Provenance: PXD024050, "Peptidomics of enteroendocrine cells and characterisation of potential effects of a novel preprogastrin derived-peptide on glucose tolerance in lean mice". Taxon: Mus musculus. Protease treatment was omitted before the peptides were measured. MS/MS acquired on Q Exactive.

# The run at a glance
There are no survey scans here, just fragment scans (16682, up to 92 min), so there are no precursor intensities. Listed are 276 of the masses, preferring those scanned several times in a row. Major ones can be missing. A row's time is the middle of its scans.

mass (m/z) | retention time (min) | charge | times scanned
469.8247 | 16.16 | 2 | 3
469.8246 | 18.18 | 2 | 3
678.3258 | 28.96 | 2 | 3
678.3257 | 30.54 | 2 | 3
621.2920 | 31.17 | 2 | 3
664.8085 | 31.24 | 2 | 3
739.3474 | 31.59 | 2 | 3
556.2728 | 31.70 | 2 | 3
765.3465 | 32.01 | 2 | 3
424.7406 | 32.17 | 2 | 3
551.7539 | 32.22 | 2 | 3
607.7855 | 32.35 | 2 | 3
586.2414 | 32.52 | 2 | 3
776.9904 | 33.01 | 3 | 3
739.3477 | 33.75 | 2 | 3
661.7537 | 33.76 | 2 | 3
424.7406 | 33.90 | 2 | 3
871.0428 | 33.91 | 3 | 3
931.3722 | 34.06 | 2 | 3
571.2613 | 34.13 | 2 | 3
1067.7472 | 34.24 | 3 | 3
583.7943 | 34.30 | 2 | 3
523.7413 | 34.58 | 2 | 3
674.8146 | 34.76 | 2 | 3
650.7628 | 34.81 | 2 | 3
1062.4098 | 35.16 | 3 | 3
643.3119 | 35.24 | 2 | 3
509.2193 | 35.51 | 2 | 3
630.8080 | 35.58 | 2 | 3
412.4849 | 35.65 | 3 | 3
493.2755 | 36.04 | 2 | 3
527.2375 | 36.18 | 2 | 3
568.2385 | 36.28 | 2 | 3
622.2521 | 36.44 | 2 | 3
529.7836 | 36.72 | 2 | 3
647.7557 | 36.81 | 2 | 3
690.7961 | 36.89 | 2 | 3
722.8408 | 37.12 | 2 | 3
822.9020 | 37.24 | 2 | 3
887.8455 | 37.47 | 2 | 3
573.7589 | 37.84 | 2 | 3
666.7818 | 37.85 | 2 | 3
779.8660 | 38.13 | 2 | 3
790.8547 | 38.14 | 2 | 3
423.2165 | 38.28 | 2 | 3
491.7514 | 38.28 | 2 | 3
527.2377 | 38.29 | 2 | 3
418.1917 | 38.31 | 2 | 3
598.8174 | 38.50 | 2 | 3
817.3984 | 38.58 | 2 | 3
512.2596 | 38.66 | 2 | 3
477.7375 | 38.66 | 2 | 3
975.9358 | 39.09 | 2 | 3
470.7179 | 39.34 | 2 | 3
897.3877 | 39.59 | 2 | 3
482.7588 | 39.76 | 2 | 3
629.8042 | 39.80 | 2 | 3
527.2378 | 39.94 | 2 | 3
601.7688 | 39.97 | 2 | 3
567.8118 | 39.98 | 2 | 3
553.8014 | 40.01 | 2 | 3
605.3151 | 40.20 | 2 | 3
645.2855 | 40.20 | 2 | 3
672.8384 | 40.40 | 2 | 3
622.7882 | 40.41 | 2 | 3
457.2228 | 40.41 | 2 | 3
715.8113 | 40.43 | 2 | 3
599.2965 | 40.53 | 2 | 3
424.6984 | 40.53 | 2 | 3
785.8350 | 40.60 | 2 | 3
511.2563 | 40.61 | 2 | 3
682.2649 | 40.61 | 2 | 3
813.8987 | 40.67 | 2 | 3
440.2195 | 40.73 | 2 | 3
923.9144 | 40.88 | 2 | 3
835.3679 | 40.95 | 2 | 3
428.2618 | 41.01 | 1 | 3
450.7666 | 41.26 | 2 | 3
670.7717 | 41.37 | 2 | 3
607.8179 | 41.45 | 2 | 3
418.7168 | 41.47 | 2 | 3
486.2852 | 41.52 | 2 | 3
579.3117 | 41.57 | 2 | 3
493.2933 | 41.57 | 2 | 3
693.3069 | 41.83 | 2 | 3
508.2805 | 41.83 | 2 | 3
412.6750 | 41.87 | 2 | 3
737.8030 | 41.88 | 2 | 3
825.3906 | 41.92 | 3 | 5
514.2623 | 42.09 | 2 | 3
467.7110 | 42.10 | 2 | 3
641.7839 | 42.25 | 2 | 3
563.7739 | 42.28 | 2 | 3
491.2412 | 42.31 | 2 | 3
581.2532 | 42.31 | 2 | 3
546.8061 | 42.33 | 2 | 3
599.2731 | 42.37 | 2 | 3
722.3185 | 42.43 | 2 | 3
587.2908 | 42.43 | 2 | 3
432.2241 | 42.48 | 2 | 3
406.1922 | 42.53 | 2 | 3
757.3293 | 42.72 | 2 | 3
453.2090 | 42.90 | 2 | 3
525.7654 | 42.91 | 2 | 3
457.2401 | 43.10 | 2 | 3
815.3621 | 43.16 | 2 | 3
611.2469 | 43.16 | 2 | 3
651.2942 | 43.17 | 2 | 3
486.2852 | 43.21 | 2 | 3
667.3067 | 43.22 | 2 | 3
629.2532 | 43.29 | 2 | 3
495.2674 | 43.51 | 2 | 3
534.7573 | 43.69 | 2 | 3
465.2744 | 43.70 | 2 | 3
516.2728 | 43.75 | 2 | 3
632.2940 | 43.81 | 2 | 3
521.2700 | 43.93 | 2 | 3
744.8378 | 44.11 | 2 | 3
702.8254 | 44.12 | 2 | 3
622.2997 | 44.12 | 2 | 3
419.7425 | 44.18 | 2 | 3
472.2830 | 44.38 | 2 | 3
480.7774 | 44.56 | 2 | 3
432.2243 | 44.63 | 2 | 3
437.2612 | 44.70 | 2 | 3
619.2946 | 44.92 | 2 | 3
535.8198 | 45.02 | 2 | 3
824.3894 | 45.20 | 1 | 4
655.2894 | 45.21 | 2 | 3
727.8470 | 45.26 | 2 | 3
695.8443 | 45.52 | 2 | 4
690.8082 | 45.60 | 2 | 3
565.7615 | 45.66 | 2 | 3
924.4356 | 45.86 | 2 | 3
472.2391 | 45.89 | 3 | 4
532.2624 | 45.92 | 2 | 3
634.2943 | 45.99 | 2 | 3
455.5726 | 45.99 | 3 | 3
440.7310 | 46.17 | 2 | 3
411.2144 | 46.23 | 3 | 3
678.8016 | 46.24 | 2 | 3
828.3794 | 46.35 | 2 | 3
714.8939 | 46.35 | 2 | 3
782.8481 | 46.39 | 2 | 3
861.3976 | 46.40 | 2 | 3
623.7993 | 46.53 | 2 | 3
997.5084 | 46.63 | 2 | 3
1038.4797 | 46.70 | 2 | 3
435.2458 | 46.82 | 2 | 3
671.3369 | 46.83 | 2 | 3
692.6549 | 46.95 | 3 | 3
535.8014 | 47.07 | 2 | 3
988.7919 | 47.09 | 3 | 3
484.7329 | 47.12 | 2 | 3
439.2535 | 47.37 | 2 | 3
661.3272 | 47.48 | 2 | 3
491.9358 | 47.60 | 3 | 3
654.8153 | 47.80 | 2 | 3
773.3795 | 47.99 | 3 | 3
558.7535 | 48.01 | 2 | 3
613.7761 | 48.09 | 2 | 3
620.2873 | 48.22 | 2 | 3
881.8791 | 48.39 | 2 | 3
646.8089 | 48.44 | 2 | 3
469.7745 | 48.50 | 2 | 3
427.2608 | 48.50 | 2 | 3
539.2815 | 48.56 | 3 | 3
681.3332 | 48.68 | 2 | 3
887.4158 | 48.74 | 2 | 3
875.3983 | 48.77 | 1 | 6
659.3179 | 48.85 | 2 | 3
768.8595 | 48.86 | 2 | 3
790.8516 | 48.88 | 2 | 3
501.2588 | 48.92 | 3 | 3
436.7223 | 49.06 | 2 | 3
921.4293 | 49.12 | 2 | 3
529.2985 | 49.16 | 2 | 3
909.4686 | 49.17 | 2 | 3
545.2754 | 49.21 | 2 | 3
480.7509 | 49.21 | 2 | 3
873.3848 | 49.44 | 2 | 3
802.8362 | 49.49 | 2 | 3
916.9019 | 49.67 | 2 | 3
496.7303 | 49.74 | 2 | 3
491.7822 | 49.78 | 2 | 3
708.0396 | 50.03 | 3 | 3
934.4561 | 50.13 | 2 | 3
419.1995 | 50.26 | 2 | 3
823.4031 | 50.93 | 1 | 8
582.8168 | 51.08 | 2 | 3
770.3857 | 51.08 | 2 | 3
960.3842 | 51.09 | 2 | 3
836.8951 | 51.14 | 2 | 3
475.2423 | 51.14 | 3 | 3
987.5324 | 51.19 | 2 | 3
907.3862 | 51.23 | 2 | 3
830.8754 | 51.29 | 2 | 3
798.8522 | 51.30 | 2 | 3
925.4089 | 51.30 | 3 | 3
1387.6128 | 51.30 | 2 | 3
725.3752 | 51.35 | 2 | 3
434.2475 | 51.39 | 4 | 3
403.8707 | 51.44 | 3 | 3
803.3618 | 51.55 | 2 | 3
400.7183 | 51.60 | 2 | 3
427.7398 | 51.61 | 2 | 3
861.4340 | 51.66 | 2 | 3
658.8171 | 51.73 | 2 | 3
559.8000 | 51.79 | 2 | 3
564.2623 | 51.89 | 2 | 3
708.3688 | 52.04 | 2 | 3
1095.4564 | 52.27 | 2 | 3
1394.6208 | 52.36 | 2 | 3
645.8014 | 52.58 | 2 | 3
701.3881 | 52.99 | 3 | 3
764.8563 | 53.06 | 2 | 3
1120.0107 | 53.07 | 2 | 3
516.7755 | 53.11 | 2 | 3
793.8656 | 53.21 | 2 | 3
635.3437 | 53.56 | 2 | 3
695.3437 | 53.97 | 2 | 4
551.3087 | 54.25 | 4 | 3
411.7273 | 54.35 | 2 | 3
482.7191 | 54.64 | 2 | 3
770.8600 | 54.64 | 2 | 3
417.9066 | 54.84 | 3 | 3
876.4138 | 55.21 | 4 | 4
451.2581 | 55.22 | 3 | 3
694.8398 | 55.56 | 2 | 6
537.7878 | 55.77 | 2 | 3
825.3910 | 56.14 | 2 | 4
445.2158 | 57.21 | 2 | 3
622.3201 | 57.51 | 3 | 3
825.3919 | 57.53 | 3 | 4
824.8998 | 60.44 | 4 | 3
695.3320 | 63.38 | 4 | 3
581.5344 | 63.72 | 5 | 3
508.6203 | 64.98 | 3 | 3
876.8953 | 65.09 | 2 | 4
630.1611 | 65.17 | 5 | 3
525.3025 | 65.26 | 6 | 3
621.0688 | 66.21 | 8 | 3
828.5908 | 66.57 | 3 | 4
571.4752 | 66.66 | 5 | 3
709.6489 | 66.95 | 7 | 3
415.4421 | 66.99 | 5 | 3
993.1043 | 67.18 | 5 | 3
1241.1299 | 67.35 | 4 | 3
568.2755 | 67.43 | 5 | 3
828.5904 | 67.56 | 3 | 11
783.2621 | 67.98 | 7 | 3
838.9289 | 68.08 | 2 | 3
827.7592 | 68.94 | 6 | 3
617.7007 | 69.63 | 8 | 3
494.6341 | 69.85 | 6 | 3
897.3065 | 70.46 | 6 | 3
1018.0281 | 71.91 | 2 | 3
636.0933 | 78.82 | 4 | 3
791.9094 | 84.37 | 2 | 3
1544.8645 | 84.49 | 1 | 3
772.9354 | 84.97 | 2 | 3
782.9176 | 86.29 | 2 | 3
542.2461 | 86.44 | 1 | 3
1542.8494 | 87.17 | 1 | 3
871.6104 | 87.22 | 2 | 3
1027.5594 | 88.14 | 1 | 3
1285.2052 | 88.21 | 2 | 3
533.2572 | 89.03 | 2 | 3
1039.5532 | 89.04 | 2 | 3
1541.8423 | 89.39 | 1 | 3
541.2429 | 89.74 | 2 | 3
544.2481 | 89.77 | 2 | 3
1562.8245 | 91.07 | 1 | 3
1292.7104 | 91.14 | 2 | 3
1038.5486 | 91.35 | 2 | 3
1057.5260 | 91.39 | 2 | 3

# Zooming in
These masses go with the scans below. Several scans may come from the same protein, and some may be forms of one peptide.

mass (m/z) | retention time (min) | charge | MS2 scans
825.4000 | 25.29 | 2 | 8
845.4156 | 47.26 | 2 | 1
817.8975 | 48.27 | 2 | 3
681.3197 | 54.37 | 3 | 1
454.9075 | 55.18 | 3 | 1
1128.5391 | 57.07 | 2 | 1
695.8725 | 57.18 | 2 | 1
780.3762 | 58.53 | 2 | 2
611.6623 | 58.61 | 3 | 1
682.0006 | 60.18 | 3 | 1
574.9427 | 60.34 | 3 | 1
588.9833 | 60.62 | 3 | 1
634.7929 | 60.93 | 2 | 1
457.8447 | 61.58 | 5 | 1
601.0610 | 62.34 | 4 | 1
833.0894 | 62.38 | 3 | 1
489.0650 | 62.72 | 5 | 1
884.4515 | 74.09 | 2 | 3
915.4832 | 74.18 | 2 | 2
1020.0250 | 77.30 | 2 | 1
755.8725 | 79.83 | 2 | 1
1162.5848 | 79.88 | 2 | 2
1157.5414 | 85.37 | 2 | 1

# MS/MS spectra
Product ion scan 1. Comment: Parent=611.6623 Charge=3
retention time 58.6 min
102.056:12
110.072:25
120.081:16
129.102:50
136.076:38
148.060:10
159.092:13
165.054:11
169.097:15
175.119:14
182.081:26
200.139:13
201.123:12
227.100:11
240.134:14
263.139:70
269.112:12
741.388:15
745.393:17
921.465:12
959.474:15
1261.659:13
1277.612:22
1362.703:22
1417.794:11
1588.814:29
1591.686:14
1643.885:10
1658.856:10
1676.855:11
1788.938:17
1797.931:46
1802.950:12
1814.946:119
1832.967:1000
Assigned peaks:
175.12 → y1+
1261.66 → y14+
1362.70 → y15+
1658.86 → b18+
745.39 → y7-NH3+
1588.81 → y17-NH3+
200.14 → a2+
1832.97 → precursor+
Proposed sequence: QVSRTSGGAGGLGSLRSSR
Est. probability: 0.60
Runners-up: something unlisted (confidence 0.40)

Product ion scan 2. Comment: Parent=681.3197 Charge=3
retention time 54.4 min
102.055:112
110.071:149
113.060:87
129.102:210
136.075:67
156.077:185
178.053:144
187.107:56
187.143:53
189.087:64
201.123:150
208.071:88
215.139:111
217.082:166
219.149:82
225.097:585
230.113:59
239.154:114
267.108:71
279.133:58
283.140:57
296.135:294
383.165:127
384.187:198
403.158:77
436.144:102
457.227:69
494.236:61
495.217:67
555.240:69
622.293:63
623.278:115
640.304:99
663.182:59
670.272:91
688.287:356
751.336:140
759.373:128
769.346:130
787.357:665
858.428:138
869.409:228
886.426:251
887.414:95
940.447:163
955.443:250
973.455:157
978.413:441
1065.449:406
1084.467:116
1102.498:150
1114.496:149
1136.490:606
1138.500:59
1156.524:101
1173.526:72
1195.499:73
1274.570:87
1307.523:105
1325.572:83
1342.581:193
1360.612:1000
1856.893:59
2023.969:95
Assigned peaks:
384.19 → y3+
640.30 → y5+
869.41 → y7+
940.45 → y8+
1156.52 → y10+
688.29 → b6+
787.36 → b7+
886.43 → b8+
973.46 → b9+
1102.50 → b10+
1173.53 → b11+
494.24 → y4-H2O+
495.22 → y4-NH3+
622.29 → y5-H2O+
623.28 → y5-NH3+
751.34 → y6-NH3+
1138.50 → y10-H2O+
670.27 → b6-H2O+
769.35 → b7-H2O+
955.44 → b9-H2O+
102.06 → a1+
858.43 → a8+
110.07 → imm H
Proposed sequence: ETRDGEVVSEATQQQHEV
Est. probability: 0.99

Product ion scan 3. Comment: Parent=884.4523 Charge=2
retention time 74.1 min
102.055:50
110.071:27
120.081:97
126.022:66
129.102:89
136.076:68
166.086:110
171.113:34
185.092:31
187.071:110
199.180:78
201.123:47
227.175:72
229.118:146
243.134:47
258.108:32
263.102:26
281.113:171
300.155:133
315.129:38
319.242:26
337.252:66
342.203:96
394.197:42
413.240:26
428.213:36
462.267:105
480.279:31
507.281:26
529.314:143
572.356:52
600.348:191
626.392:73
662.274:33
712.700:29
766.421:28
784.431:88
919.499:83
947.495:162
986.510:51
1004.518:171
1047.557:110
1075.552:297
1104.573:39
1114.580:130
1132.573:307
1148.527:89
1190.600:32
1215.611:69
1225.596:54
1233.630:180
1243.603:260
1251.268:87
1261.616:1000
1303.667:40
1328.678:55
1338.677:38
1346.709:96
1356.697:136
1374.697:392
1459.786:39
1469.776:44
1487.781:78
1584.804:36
Assigned peaks:
166.09 → y1+
281.11 → y2+
394.20 → y3+
507.28 → y4+
171.11 → b2+
529.31 → b5+
600.35 → b6+
784.43 → b8+
947.50 → b9+
1004.52 → b10+
1075.55 → b11+
1132.57 → b12+
1261.62 → b13+
1374.70 → b14+
1487.78 → b15+
263.10 → y2-H2O+
766.42 → b8-H2O+
986.51 → b10-H2O+
1243.60 → b13-H2O+
1356.70 → b14-H2O+
1469.78 → b15-H2O+
1584.80 → b16-H2O+
919.50 → a9+
1047.56 → a11+
1104.57 → a12+
1346.71 → a14+
1459.79 → a15+
185.09 → PS internal
187.07 → GE internal
199.18 → LL-CO internal
201.12 → LD-CO internal
227.18 → LL internal
229.12 → LD internal
243.13 → EL internal
258.11 → AGE internal
300.16 → GEL internal
315.13 → GAGE internal
342.20 → LLD internal
413.24 → GELL internal
102.06 → imm E
120.08 → imm F
136.08 → imm Y
Proposed sequence: LGTTRAPSYGAGELLDF
Est. probability: 0.99

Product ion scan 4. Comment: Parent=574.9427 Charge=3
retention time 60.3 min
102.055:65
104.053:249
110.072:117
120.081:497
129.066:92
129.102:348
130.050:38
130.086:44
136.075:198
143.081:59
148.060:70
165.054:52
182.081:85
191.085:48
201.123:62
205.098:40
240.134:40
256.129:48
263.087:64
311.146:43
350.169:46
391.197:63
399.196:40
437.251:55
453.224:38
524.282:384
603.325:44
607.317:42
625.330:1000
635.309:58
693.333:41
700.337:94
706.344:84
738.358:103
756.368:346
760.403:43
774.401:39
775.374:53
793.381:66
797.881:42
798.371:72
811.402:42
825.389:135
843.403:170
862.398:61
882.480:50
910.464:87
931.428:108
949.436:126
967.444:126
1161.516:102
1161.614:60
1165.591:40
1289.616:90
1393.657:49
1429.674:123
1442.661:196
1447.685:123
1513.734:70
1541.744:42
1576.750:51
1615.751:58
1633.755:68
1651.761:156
Assigned peaks:
182.08 → y1+
437.25 → y3+
524.28 → y4+
625.33 → y5+
756.37 → y6+
843.40 → y7+
1161.52 → y11+
1289.62 → y12+
1447.69 → y14+
797.88 → y15++
1651.76 → y16+
129.07 → b2+
706.34 → b8+
793.38 → b9+
967.44 → b11+
1442.66 → b15+
1541.74 → b16+
607.32 → y5-H2O+
738.36 → y6-H2O+
825.39 → y7-H2O+
1429.67 → y14-H2O+
1576.75 → y15-H2O+
1633.76 → y16-H2O+
775.37 → b9-H2O+
862.40 → b10-H2O+
949.44 → b11-H2O+
1513.73 → a16+
205.10 → GF internal
104.05 → imm M
120.08 → imm F
136.08 → imm Y
Proposed sequence: AGFGTKGSSSSMTSRVY
Est. probability: 0.99

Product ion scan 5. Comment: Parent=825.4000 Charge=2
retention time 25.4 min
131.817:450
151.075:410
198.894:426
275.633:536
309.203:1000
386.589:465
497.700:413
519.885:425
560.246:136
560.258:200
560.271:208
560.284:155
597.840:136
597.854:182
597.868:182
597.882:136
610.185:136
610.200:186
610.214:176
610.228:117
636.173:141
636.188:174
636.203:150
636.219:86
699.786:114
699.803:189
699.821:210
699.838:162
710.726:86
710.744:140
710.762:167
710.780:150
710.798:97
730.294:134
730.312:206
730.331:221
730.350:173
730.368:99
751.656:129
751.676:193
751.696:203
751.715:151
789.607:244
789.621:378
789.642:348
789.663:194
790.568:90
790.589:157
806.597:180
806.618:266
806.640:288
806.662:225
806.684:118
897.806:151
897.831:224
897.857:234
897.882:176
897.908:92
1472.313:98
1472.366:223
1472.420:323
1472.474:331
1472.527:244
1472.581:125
Assigned peaks: no ion series assigned
Proposed sequence: no reliable match

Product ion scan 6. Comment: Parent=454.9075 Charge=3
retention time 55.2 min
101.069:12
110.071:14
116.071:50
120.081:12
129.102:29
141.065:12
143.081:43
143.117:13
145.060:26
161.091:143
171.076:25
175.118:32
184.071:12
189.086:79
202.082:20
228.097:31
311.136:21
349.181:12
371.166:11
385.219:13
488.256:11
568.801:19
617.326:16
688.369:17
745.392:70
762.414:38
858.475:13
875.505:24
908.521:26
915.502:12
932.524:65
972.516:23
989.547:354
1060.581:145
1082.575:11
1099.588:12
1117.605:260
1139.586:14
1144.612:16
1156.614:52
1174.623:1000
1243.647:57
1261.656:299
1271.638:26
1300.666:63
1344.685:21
Assigned peaks:
175.12 → y1+
349.18 → y3+
762.41 → y7+
875.51 → y8+
932.52 → y9+
989.55 → y10+
1060.58 → y11+
1117.61 → y12+
1174.62 → y13+
1261.66 → y14+
189.09 → b2+
488.26 → y4-NH3+
688.37 → y6-NH3+
745.39 → y7-NH3+
858.48 → y8-NH3+
915.50 → y9-NH3+
972.52 → y10-NH3+
1099.59 → y12-H2O+
1156.61 → y13-H2O+
1243.65 → y14-H2O+
171.08 → b2-H2O+
228.10 → b3-H2O+
161.09 → a2+
145.06 → SG internal
184.07 → SGG-H2O internal
202.08 → SGG internal
Proposed sequence: TSGGAGGLGSLRSSR
Est. probability: 0.99

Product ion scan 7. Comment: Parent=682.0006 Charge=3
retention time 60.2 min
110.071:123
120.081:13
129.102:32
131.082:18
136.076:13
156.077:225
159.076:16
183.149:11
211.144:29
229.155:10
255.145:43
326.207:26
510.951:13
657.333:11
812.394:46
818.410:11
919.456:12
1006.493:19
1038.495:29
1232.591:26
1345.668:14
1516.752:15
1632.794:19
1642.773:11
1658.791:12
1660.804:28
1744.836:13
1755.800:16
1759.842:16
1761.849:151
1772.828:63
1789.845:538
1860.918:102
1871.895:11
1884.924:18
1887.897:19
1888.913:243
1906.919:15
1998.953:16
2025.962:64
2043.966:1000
Assigned peaks:
156.08 → y1+
255.15 → y2+
812.39 → y7+
1038.50 → y9+
1658.79 → y14+
1772.83 → y15+
159.08 → b2+
818.41 → b7+
919.46 → b8+
1006.49 → b9+
1232.59 → b11+
1516.75 → b13+
1660.80 → b15+
1789.85 → b16+
1888.91 → b17+
1755.80 → y15-NH3+
1871.90 → b17-NH3+
131.08 → a2+
1761.85 → a16+
1860.92 → a17+
110.07 → imm H
120.08 → imm F
Proposed sequence: SALNFRETSPEQRGSEVH
Est. probability: 0.99

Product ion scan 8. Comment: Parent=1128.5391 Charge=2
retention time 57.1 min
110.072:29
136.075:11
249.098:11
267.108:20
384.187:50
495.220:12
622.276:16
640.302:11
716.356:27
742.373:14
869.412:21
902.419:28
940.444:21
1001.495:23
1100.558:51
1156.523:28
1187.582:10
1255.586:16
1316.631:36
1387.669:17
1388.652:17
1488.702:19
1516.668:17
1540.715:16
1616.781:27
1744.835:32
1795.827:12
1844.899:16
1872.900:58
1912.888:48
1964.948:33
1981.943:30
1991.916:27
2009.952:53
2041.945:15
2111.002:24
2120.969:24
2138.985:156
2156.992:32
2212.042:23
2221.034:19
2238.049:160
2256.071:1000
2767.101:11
Compared with scan 2, the neutral mass is about 214.13 Da heavier. Shared peaks include that scan's y3+, y5+, y7+, y8+ and y10+. Moved by the same mass: that scan's b6+ to 902.42 (b8+ here), b7+ to 1001.50 (b9+ here), b8+ to 1100.56 (b10+ here), b9+ to 1187.58 (b11+ here), b10+ to 1316.63 (b12+ here).
Assigned peaks:
384.19 → y3+
640.30 → y5+
869.41 → y7+
940.44 → y8+
1156.52 → y10+
1255.59 → y11+
1540.72 → y14+
1912.89 → y17+
2041.95 → y18+
716.36 → b6+
902.42 → b8+
1001.50 → b9+
1100.56 → b10+
1187.58 → b11+
1316.63 → b12+
1387.67 → b13+
1488.70 → b14+
1616.78 → b15+
1744.84 → b16+
1872.90 → b17+
2009.95 → b18+
2138.99 → b19+
495.22 → y4-NH3+
1991.92 → b18-H2O+
2120.97 → b19-H2O+
1844.90 → a17+
1981.94 → a18+
2111.00 → a19+
2256.07 → precursor+
110.07 → imm H
Proposed sequence: TIETRDGEVVSEATQQQHEV
Est. probability: 0.99

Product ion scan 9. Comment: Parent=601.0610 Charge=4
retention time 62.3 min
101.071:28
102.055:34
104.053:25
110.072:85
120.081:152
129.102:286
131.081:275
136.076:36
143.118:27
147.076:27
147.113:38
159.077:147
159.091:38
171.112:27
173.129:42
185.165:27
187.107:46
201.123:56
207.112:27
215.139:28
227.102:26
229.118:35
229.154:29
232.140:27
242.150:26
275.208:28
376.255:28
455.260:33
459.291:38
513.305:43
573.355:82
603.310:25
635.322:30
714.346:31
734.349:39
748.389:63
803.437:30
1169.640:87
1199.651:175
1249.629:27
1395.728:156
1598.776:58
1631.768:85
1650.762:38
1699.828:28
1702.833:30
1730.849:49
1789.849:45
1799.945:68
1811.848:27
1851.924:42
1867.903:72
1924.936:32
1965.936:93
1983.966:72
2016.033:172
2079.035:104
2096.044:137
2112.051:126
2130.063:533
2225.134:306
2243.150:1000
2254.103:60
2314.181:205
Relative to scan 7, the neutral mass is about 357.23 Da heavier. Shared peaks include scan 7's b2+ and b16+. Moved by the same mass: scan 7's y7+ to 1169.64 (y10+ here), y9+ to 1395.73 (y12+ here), y14+ to 2016.03 (y17+ here), y15+ to 2130.06 (y18+ here).
Assigned peaks:
147.11 → y1+
275.21 → y2+
376.26 → y3+
1169.64 → y10+
1395.73 → y12+
2016.03 → y17+
2130.06 → y18+
2243.15 → y19+
748.39 → y19+++
2314.18 → y20+
159.08 → b2+
1789.85 → b16+
129.10 → y1-H2O+
1851.92 → y16-NH3+
2112.05 → y18-H2O+
2225.13 → y19-H2O+
131.08 → a2+
201.12 → EV-CO internal
227.10 → PE internal
229.12 → EV internal
101.07 → imm Q
102.06 → imm E
110.07 → imm H
120.08 → imm F
Proposed sequence: SALNFRETSPEQRGSEVHTKK
Est. probability: 0.99

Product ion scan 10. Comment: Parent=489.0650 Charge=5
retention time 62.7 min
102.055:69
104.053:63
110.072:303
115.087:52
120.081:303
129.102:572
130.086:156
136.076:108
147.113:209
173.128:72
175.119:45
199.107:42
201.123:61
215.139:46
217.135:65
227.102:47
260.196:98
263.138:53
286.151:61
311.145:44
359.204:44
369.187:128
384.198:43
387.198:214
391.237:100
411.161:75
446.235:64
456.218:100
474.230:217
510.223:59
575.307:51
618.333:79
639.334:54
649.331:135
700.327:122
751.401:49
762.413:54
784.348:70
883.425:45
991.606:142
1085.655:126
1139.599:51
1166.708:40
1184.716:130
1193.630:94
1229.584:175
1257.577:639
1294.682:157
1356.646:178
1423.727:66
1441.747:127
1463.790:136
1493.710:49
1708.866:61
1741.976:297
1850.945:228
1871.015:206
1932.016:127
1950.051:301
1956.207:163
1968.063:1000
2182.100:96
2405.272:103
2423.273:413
Assigned peaks:
147.11 → y1+
260.20 → y2+
391.24 → y3+
1085.66 → y9+
1184.72 → y10+
1741.98 → y15+
1871.02 → y16+
1968.06 → y17+
286.15 → b2+
387.20 → b3+
474.23 → b4+
700.33 → b6+
1257.58 → b11+
1356.65 → b12+
1493.71 → b13+
1850.95 → b16+
2182.10 → b19+
129.10 → y1-H2O+
130.09 → y1-NH3+
1166.71 → y10-H2O+
1950.05 → y17-H2O+
369.19 → b3-H2O+
456.22 → b4-H2O+
359.20 → a3+
446.24 → a4+
1229.58 → a11+
173.13 → TV-CO internal
199.11 → PE-CO internal
201.12 → TV internal
227.10 → PE internal
102.06 → imm E
104.05 → imm M
110.07 → imm H
Proposed sequence: RETSPEQRGSEVHTKKTVMIK
Est. probability: 0.99

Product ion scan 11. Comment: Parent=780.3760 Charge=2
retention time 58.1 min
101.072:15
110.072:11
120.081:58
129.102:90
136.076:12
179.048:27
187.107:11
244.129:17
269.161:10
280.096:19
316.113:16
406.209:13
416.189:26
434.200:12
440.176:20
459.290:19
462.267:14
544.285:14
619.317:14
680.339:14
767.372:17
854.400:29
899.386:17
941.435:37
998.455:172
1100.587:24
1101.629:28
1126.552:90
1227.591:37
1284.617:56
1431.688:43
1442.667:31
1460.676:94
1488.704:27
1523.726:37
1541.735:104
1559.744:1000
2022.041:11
Relative to scan 4, the neutral mass is about 163.07 Da lighter. Shared peaks include that scan's b15+. Shifted by that mass: scan 4's y5+ to 462.27 (y4+ here), y7+ to 680.34 (y6+ here), y11+ to 998.46 (y10+ here), y12+ to 1126.55 (y11+ here), y14+ to 1284.62 (y13+ here).
Assigned peaks:
462.27 → y4+
680.34 → y6+
767.37 → y7+
854.40 → y8+
941.44 → y9+
998.46 → y10+
1126.55 → y11+
1227.59 → y12+
1284.62 → y13+
1431.69 → y14+
1488.70 → y15+
434.20 → b5+
619.32 → b7+
1442.67 → b15+
416.19 → b5-H2O+
544.29 → b6-H2O+
101.07 → a2+
406.21 → a5+
1559.74 → precursor+
120.08 → imm F
Proposed sequence: AGFGTKGSSSSMTSRV
Est. probability: 0.99

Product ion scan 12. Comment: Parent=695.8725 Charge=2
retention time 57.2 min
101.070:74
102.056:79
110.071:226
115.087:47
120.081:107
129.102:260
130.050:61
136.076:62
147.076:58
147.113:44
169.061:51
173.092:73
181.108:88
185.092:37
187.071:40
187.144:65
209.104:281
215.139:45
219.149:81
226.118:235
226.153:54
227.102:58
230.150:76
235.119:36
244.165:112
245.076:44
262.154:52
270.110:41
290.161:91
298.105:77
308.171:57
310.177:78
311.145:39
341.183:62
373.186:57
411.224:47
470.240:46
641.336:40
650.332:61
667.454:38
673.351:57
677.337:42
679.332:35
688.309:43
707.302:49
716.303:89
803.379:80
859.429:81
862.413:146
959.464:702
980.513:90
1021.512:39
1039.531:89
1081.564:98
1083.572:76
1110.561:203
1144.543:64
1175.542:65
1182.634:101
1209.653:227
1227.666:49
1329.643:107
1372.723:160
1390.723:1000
Assigned peaks:
310.18 → y2+
411.22 → y3+
1083.57 → y10+
1182.63 → y11+
209.10 → b2+
308.17 → b3+
980.51 → b10+
1081.56 → b11+
1209.65 → b12+
290.16 → b3-H2O+
181.11 → a2+
102.06 → imm E
110.07 → imm H
136.08 → imm Y
Proposed sequence: HAVSEGTKAVTKY
Est. probability: 0.90

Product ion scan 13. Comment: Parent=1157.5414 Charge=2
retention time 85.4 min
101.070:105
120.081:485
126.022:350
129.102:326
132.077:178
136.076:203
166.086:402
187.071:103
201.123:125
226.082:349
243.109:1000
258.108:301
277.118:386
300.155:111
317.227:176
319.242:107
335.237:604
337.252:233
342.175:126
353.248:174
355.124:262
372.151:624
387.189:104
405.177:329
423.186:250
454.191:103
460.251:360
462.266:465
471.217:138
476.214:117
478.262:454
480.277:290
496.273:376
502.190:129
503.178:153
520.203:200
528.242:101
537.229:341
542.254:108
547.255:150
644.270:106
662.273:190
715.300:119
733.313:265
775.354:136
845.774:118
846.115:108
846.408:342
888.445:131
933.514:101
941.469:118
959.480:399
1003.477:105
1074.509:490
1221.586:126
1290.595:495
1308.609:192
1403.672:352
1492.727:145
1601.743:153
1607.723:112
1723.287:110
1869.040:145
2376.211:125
Assigned peaks:
166.09 → y1+
423.19 → y3+
537.23 → y4+
476.21 → b5+
547.26 → b6+
733.31 → b8+
846.41 → b9+
959.48 → b10+
1074.51 → b11+
1221.59 → b12+
1308.61 → b13+
1492.73 → b15+
277.12 → y2-H2O+
405.18 → y3-H2O+
520.20 → y4-NH3+
715.30 → b8-H2O+
941.47 → b10-H2O+
1290.60 → b13-H2O+
1403.67 → b14-H2O+
258.11 → AGE internal
300.16 → GEL internal
342.18 → VNQ internal
372.15 → NQE internal
387.19 → SLAD internal
471.22 → VNQE internal
101.07 → imm Q
120.08 → imm F
136.08 → imm Y
Proposed sequence: APSYGAGELLDFSLADAVNQEF
Est. probability: 0.90

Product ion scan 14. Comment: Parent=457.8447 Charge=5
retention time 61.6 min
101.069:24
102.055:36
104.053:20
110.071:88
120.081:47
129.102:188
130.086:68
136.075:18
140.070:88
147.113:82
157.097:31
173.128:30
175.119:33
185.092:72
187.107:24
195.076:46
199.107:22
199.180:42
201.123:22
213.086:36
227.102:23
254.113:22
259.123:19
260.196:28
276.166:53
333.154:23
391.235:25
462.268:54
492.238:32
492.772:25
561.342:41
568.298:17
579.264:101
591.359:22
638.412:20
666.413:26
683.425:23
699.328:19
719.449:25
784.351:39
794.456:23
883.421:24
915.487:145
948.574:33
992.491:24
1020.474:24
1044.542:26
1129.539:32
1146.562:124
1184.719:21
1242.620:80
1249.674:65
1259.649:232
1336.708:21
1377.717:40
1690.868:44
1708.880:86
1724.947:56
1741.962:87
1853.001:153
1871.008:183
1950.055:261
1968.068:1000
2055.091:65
Compared with scan 10, this peptide measures about 156.10 Da lighter. The peaks in common include scan 10's y1+, y2+, y3+, y10+, y15+, y16+ and y17+.
Assigned peaks:
147.11 → y1+
260.20 → y2+
391.24 → y3+
591.36 → y5+
719.45 → y6+
948.57 → y8+
1184.72 → y10+
1741.96 → y15+
1871.01 → y16+
1968.07 → y17+
2055.09 → y18+
129.10 → y1-H2O+
130.09 → y1-NH3+
1724.95 → y15-NH3+
1853.00 → y16-H2O+
1950.06 → y17-H2O+
213.09 → b2-H2O+
102.06 → a1+
157.10 → SP-CO internal
173.13 → TV-CO internal
185.09 → SP internal
199.11 → PE-CO internal
201.12 → TV internal
227.10 → PE internal
104.05 → imm M
110.07 → imm H
Proposed sequence: ETSPEQRGSEVHTKKTVMIK
Est. probability: 0.99

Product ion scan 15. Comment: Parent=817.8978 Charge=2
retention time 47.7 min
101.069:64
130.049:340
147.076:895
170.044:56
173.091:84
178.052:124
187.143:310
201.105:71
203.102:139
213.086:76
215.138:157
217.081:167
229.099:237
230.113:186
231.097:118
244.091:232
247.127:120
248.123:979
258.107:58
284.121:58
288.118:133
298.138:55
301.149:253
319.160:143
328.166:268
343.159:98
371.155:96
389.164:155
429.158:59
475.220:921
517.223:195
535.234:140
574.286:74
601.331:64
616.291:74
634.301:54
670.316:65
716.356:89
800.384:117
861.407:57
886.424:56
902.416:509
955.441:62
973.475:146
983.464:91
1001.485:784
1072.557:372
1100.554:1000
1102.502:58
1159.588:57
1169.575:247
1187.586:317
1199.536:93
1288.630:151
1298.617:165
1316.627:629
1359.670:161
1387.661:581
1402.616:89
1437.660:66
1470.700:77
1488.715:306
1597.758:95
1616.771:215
Against scan 8, the neutral mass is about 621.28 Da lighter. Shared peaks include that scan's b6+, b8+, b9+, b10+, b11+, b12+, b13+ and b14+. Shifted by that mass: scan 8's y7+ to 248.12 (y2+ here), y8+ to 319.16 (y3+ here), y10+ to 535.23 (y5+ here), y11+ to 634.30 (y6+ here).
Assigned peaks:
147.08 → y1+
248.12 → y2+
319.16 → y3+
535.23 → y5+
634.30 → y6+
215.14 → b2+
601.33 → b5+
716.36 → b6+
902.42 → b8+
1001.49 → b9+
1100.55 → b10+
1187.59 → b11+
1316.63 → b12+
1387.66 → b13+
1488.72 → b14+
130.05 → y1-NH3+
230.11 → y2-H2O+
231.10 → y2-NH3+
301.15 → y3-H2O+
517.22 → y5-H2O+
616.29 → y6-H2O+
1169.58 → b11-H2O+
1298.62 → b12-H2O+
1470.70 → b14-H2O+
187.14 → a2+
1072.56 → a10+
1159.59 → a11+
1288.63 → a12+
1359.67 → a13+
173.09 → AT internal
217.08 → SE internal
288.12 → SEA internal
389.16 → SEAT internal
Proposed sequence: TIETRDGEVVSEATQ
Est. probability: 0.99

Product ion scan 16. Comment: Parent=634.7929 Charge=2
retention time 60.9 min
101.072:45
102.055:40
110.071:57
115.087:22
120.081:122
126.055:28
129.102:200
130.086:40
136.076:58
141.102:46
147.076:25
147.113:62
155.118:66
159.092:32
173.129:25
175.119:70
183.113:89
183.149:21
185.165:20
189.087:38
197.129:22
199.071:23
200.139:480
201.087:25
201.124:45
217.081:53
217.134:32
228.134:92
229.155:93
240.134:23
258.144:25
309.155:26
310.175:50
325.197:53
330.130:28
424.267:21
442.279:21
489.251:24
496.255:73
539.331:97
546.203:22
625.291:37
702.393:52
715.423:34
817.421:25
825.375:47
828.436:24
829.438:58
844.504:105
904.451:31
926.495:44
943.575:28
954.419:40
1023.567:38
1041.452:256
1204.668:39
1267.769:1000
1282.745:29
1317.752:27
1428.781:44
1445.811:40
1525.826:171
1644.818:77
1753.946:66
Assigned peaks:
147.11 → y1+
310.18 → y2+
496.26 → y3+
825.38 → y6+
954.42 → y7+
1041.45 → y8+
228.13 → b2+
129.10 → y1-H2O+
130.09 → y1-NH3+
200.14 → a2+
330.13 → EAE internal
102.06 → imm E
136.08 → imm Y
159.09 → imm W
Proposed sequence: NISEAEEWYK
Est. probability: 0.99

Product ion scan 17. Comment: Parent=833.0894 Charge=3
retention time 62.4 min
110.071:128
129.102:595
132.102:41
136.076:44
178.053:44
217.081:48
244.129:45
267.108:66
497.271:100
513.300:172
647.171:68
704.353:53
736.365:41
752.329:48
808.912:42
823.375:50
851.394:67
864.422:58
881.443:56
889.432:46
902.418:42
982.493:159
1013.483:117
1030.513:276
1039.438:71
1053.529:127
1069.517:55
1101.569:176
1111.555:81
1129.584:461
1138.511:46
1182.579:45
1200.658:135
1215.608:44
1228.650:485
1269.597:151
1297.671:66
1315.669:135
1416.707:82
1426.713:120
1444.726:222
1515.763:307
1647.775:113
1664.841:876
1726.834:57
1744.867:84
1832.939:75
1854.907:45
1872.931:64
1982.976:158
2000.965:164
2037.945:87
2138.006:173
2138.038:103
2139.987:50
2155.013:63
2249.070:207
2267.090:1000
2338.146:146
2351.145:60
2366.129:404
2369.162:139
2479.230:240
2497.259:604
Assigned peaks:
132.10 → y1+
497.27 → y4+
881.44 → y7+
982.49 → y8+
1053.53 → y9+
1182.58 → y10+
1269.60 → y11+
1013.48 → y18++
2155.01 → y19+
2369.16 → y21+
1030.51 → b9+
1129.58 → b10+
1228.65 → b11+
1315.67 → b12+
1444.73 → b13+
1515.76 → b14+
808.91 → b15++
1744.87 → b16+
1872.93 → b17+
2000.97 → b18+
2138.04 → b19+
1069.52 → b19++
2267.09 → b20+
2366.13 → b21+
736.37 → y6-NH3+
864.42 → y7-NH3+
2138.01 → y19-NH3+
2351.15 → y21-H2O+
1111.56 → b10-H2O+
1297.67 → b12-H2O+
1426.71 → b13-H2O+
1726.83 → b16-H2O+
1854.91 → b17-H2O+
1982.98 → b18-H2O+
2249.07 → b20-H2O+
1200.66 → a11+
2338.15 → a21+
2497.26 → precursor+
217.08 → SE internal
267.11 → HE internal
110.07 → imm H
Proposed sequence: KTIETRDGEVVSEATQQQHEVL
Est. probability: 0.99

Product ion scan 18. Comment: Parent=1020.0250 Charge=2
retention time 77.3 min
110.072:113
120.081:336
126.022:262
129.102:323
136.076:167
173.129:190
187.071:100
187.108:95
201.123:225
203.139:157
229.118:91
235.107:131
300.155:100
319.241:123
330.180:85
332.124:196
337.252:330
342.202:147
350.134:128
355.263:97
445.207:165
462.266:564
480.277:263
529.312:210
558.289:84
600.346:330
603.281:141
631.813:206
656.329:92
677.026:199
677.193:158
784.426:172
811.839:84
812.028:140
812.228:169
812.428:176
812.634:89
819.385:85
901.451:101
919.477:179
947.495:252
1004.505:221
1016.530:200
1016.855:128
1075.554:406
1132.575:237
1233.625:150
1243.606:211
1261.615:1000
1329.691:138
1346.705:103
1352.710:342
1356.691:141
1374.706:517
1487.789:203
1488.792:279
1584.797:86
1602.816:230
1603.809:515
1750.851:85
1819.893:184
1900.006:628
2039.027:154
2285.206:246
Against scan 3, this peptide measures about 271.15 Da heavier. Recurring here: scan 3's b8+, b9+, b10+, b11+, b12+, b13+, b14+ and b15+.
Assigned peaks:
203.14 → y2+
529.31 → b5+
600.35 → b6+
784.43 → b8+
947.50 → b9+
1004.51 → b10+
1075.55 → b11+
1132.58 → b12+
1261.62 → b13+
1374.71 → b14+
1487.79 → b15+
1602.82 → b16+
1750.85 → y17-NH3+
1243.61 → b13-H2O+
1356.69 → b14-H2O+
1584.80 → b16-H2O+
1819.89 → b18-NH3+
1233.63 → a13+
1346.71 → a14+
300.16 → GEL internal
332.12 → DFS-H2O internal
342.20 → LLD internal
350.13 → DFS internal
120.08 → imm F
136.08 → imm Y
1488.79 → b15+ isotope
Proposed sequence: LGTTRAPSYGAGELLDFSLA
Est. probability: 0.99

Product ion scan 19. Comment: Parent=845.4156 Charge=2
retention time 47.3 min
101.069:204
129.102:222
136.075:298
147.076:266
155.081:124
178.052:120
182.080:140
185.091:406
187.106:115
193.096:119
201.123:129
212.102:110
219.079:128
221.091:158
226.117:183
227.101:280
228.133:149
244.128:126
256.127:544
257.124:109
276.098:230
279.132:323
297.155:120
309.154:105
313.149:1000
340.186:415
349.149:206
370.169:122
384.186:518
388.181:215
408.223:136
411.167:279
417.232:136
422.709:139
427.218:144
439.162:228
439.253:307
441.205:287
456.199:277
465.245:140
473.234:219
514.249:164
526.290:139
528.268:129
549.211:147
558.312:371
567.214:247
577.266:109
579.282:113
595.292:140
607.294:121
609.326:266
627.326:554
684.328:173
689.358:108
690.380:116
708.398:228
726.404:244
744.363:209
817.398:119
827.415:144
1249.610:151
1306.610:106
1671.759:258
Assigned peaks:
473.23 → y6+
684.33 → y9+
1249.61 → y16+
185.09 → b2+
256.13 → b3+
313.15 → b4+
384.19 → b5+
441.21 → b6+
577.27 → b8-H2O+
228.13 → a3+
212.10 → GPG internal
226.12 → AGP internal
244.13 → GVS internal
257.12 → AGAG internal
297.16 → PGAA internal
309.15 → GPGP internal
408.22 → PGPGV internal
Proposed sequence: [+42.0106]-AAAGAGPGPGVSAGPGPGAAAS
Est. probability: 0.90

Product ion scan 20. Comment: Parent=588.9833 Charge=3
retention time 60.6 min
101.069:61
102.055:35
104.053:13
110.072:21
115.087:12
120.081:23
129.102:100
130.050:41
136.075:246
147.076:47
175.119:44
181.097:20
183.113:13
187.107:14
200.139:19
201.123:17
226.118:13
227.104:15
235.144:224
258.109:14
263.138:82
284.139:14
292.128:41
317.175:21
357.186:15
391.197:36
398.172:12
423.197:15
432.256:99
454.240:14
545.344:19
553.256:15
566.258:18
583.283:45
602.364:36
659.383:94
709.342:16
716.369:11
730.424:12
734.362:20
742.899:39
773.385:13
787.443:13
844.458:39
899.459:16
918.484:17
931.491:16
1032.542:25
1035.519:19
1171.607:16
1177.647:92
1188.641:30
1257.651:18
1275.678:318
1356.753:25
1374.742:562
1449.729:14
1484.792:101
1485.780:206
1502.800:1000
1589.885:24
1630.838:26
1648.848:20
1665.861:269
Assigned peaks:
175.12 → y1+
432.26 → y4+
545.34 → y5+
602.36 → y6+
659.38 → y7+
730.42 → y8+
787.44 → y9+
844.46 → y10+
931.49 → y11+
1032.54 → y12+
1188.64 → y13+
1275.68 → y14+
1374.74 → y15+
1502.80 → y16+
1665.86 → y17+
263.14 → b2+
391.20 → b3+
1035.52 → b10+
1171.61 → y13-NH3+
1484.79 → y16-H2O+
1485.78 → y16-NH3+
742.90 → y16-H2O++
1648.85 → y17-NH3+
716.37 → b6-NH3+
235.14 → a2+
183.11 → SL-H2O internal
187.11 → VS internal
201.12 → SL internal
292.13 → YQ internal
136.08 → imm Y
Proposed sequence: VYQVSRTSGGAGGLGSLR
Est. probability: 0.99

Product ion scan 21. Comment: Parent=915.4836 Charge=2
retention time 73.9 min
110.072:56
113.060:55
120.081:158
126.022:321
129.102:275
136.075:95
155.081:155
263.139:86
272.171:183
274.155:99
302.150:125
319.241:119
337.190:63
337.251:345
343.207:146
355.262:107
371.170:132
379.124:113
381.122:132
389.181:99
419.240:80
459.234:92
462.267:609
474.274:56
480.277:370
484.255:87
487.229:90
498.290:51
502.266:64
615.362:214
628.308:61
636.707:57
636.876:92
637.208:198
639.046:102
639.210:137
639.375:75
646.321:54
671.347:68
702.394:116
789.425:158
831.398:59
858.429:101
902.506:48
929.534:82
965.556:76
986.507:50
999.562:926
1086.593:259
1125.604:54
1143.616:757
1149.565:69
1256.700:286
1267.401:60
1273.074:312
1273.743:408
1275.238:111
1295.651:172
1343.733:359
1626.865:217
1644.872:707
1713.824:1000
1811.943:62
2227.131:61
Assigned peaks:
272.17 → y2+
419.24 → y3+
615.36 → y5+
702.39 → y6+
789.43 → y7+
902.51 → y8+
999.56 → y9+
1086.59 → y10+
1143.62 → y11+
1256.70 → y12+
1343.73 → y13+
1644.87 → y16+
487.23 → b6+
831.40 → b10+
1125.60 → y11-H2O+
1626.87 → y16-H2O+
459.23 → a6+
302.15 → PGF internal
389.18 → PGFS internal
502.27 → PGFSL internal
120.08 → imm F
Proposed sequence: GGAPGFSLGSPLSSPVFPR
Est. probability: 0.99

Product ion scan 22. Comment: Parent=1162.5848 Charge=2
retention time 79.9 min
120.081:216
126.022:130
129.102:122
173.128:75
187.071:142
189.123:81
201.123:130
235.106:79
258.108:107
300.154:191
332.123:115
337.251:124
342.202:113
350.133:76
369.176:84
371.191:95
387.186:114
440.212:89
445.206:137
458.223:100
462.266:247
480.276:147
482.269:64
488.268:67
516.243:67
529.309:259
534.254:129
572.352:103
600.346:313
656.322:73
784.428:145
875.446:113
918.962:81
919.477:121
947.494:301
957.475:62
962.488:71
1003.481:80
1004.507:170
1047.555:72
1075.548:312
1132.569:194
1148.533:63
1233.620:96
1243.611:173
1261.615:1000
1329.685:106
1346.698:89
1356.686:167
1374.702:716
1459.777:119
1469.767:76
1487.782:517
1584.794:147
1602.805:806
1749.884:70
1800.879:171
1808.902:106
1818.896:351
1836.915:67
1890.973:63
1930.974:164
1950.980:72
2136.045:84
Relative to scan 18, this peptide measures about 285.12 Da heavier. The peaks in common include scan 18's b9+, b10+, b11+, b12+, b13+, b14+, b15+ and b16+. Moved by the same mass: that scan's y2+ to 488.27 (y5+ here).
Assigned peaks:
189.12 → y2+
488.27 → y5+
529.31 → b5+
600.35 → b6+
784.43 → b8+
947.49 → b9+
1004.51 → b10+
1075.55 → b11+
1132.57 → b12+
1261.62 → b13+
1374.70 → b14+
1487.78 → b15+
1602.81 → b16+
1749.88 → b17+
875.45 → b17++
1836.92 → b18+
918.96 → b18++
2136.05 → b21+
1243.61 → b13-H2O+
1356.69 → b14-H2O+
1469.77 → b15-H2O+
1584.79 → b16-H2O+
1818.90 → b18-H2O+
572.35 → a6+
1047.56 → a11+
1233.62 → a13+
1346.70 → a14+
173.13 → SL-CO internal
187.07 → GE internal
201.12 → SL internal
235.11 → FS internal
258.11 → AGE internal
300.15 → GEL internal
332.12 → DFS-H2O internal
342.20 → LLD internal
350.13 → DFS internal
371.19 → AGEL internal
387.19 → SLAD internal
120.08 → imm F
Proposed sequence: LGTTRAPSYGAGELLDFSLADAV
Est. probability: 0.90

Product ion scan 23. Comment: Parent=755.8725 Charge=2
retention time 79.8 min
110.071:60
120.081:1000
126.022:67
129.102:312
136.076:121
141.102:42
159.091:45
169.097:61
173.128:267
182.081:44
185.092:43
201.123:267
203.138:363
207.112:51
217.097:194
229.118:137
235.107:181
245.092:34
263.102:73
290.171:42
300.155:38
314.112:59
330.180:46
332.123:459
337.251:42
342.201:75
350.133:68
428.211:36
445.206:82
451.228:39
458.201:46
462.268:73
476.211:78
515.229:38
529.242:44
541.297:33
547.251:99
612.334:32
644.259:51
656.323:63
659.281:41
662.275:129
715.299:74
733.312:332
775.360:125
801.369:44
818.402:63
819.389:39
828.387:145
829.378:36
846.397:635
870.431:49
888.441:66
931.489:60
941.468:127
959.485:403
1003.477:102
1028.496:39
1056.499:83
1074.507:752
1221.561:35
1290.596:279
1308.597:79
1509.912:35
Relative to scan 18, this peptide measures about 528.31 Da lighter. The peaks in common include that scan's y2+. Shifted by that mass: that scan's b10+ to 476.21 (b5+ here), b11+ to 547.25 (b6+ here), b13+ to 733.31 (b8+ here), b14+ to 846.40 (b9+ here), b15+ to 959.49 (b10+ here).
Assigned peaks:
203.14 → y2+
290.17 → y3+
169.10 → b2+
476.21 → b5+
547.25 → b6+
733.31 → b8+
846.40 → b9+
959.49 → b10+
1074.51 → b11+
1221.56 → b12+
1308.60 → b13+
458.20 → b5-H2O+
529.24 → b6-H2O+
715.30 → b8-H2O+
828.39 → b9-H2O+
941.47 → b10-H2O+
1056.50 → b11-H2O+
1290.60 → b13-H2O+
141.10 → a2+
818.40 → a9+
931.49 → a10+
173.13 → SL-CO internal
185.09 → PS internal
201.12 → SL internal
207.11 → FS-CO internal
217.10 → FS-H2O internal
229.12 → LD internal
235.11 → FS internal
263.10 → DF internal
300.16 → GEL internal
332.12 → DFS-H2O internal
342.20 → LLD internal
350.13 → DFS internal
120.08 → imm F
136.08 → imm Y
Proposed sequence: APSYGAGELLDFSLA
Est. probability: 0.99

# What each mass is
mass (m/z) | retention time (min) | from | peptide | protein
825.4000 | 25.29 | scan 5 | unknown | -
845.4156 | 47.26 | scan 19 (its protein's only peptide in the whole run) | [+42.0106]-AAAGAGPGPGVSAGPGPGAAAS | Ash2l (rests on one peptide)
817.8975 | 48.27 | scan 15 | TIETRDGEVVSEATQ | Des
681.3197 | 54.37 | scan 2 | ETRDGEVVSEATQQQHEV | Des
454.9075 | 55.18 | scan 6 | TSGGAGGLGSLRSSR | Des
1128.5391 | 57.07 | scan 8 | TIETRDGEVVSEATQQQHEV | Des
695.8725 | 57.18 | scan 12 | HAVSEGTKAVTKY | H2bc4 (or a close relative)
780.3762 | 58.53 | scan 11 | AGFGTKGSSSSMTSRV | Des
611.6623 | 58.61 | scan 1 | QVSRTSGGAGGLGSLRSSR (uncertain) | Des, if the peptide is right
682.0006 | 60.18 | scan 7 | SALNFRETSPEQRGSEVH | Des
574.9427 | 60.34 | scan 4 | AGFGTKGSSSSMTSRVY | Des
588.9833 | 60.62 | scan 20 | VYQVSRTSGGAGGLGSLR | Des
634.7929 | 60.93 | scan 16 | NISEAEEWYK | Des
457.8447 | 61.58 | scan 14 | ETSPEQRGSEVHTKKTVMIK | Des
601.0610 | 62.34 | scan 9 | SALNFRETSPEQRGSEVHTKK | Des
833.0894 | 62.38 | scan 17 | KTIETRDGEVVSEATQQQHEVL | Des
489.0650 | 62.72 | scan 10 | RETSPEQRGSEVHTKKTVMIK | Des
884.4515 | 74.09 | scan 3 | LGTTRAPSYGAGELLDF | Des
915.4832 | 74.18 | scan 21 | GGAPGFSLGSPLSSPVFPR | Des
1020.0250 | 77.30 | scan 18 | LGTTRAPSYGAGELLDFSLA | Des
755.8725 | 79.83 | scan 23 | APSYGAGELLDFSLA | Des
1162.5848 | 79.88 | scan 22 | LGTTRAPSYGAGELLDFSLADAV | Des
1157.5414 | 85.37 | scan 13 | APSYGAGELLDFSLADAVNQEF | Des

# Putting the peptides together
- Scans 2, 3, 4, 6, 7, 8, 9, 10, 11, 13, 14, 15, 16, 17, 18, 20, 21, 22 and 23: 19 peptides of Desmin (Des, P31001). These scans cover residues 19-100, 287-296 and 423-469 of its 469 residues. Scan 1 may belong here too.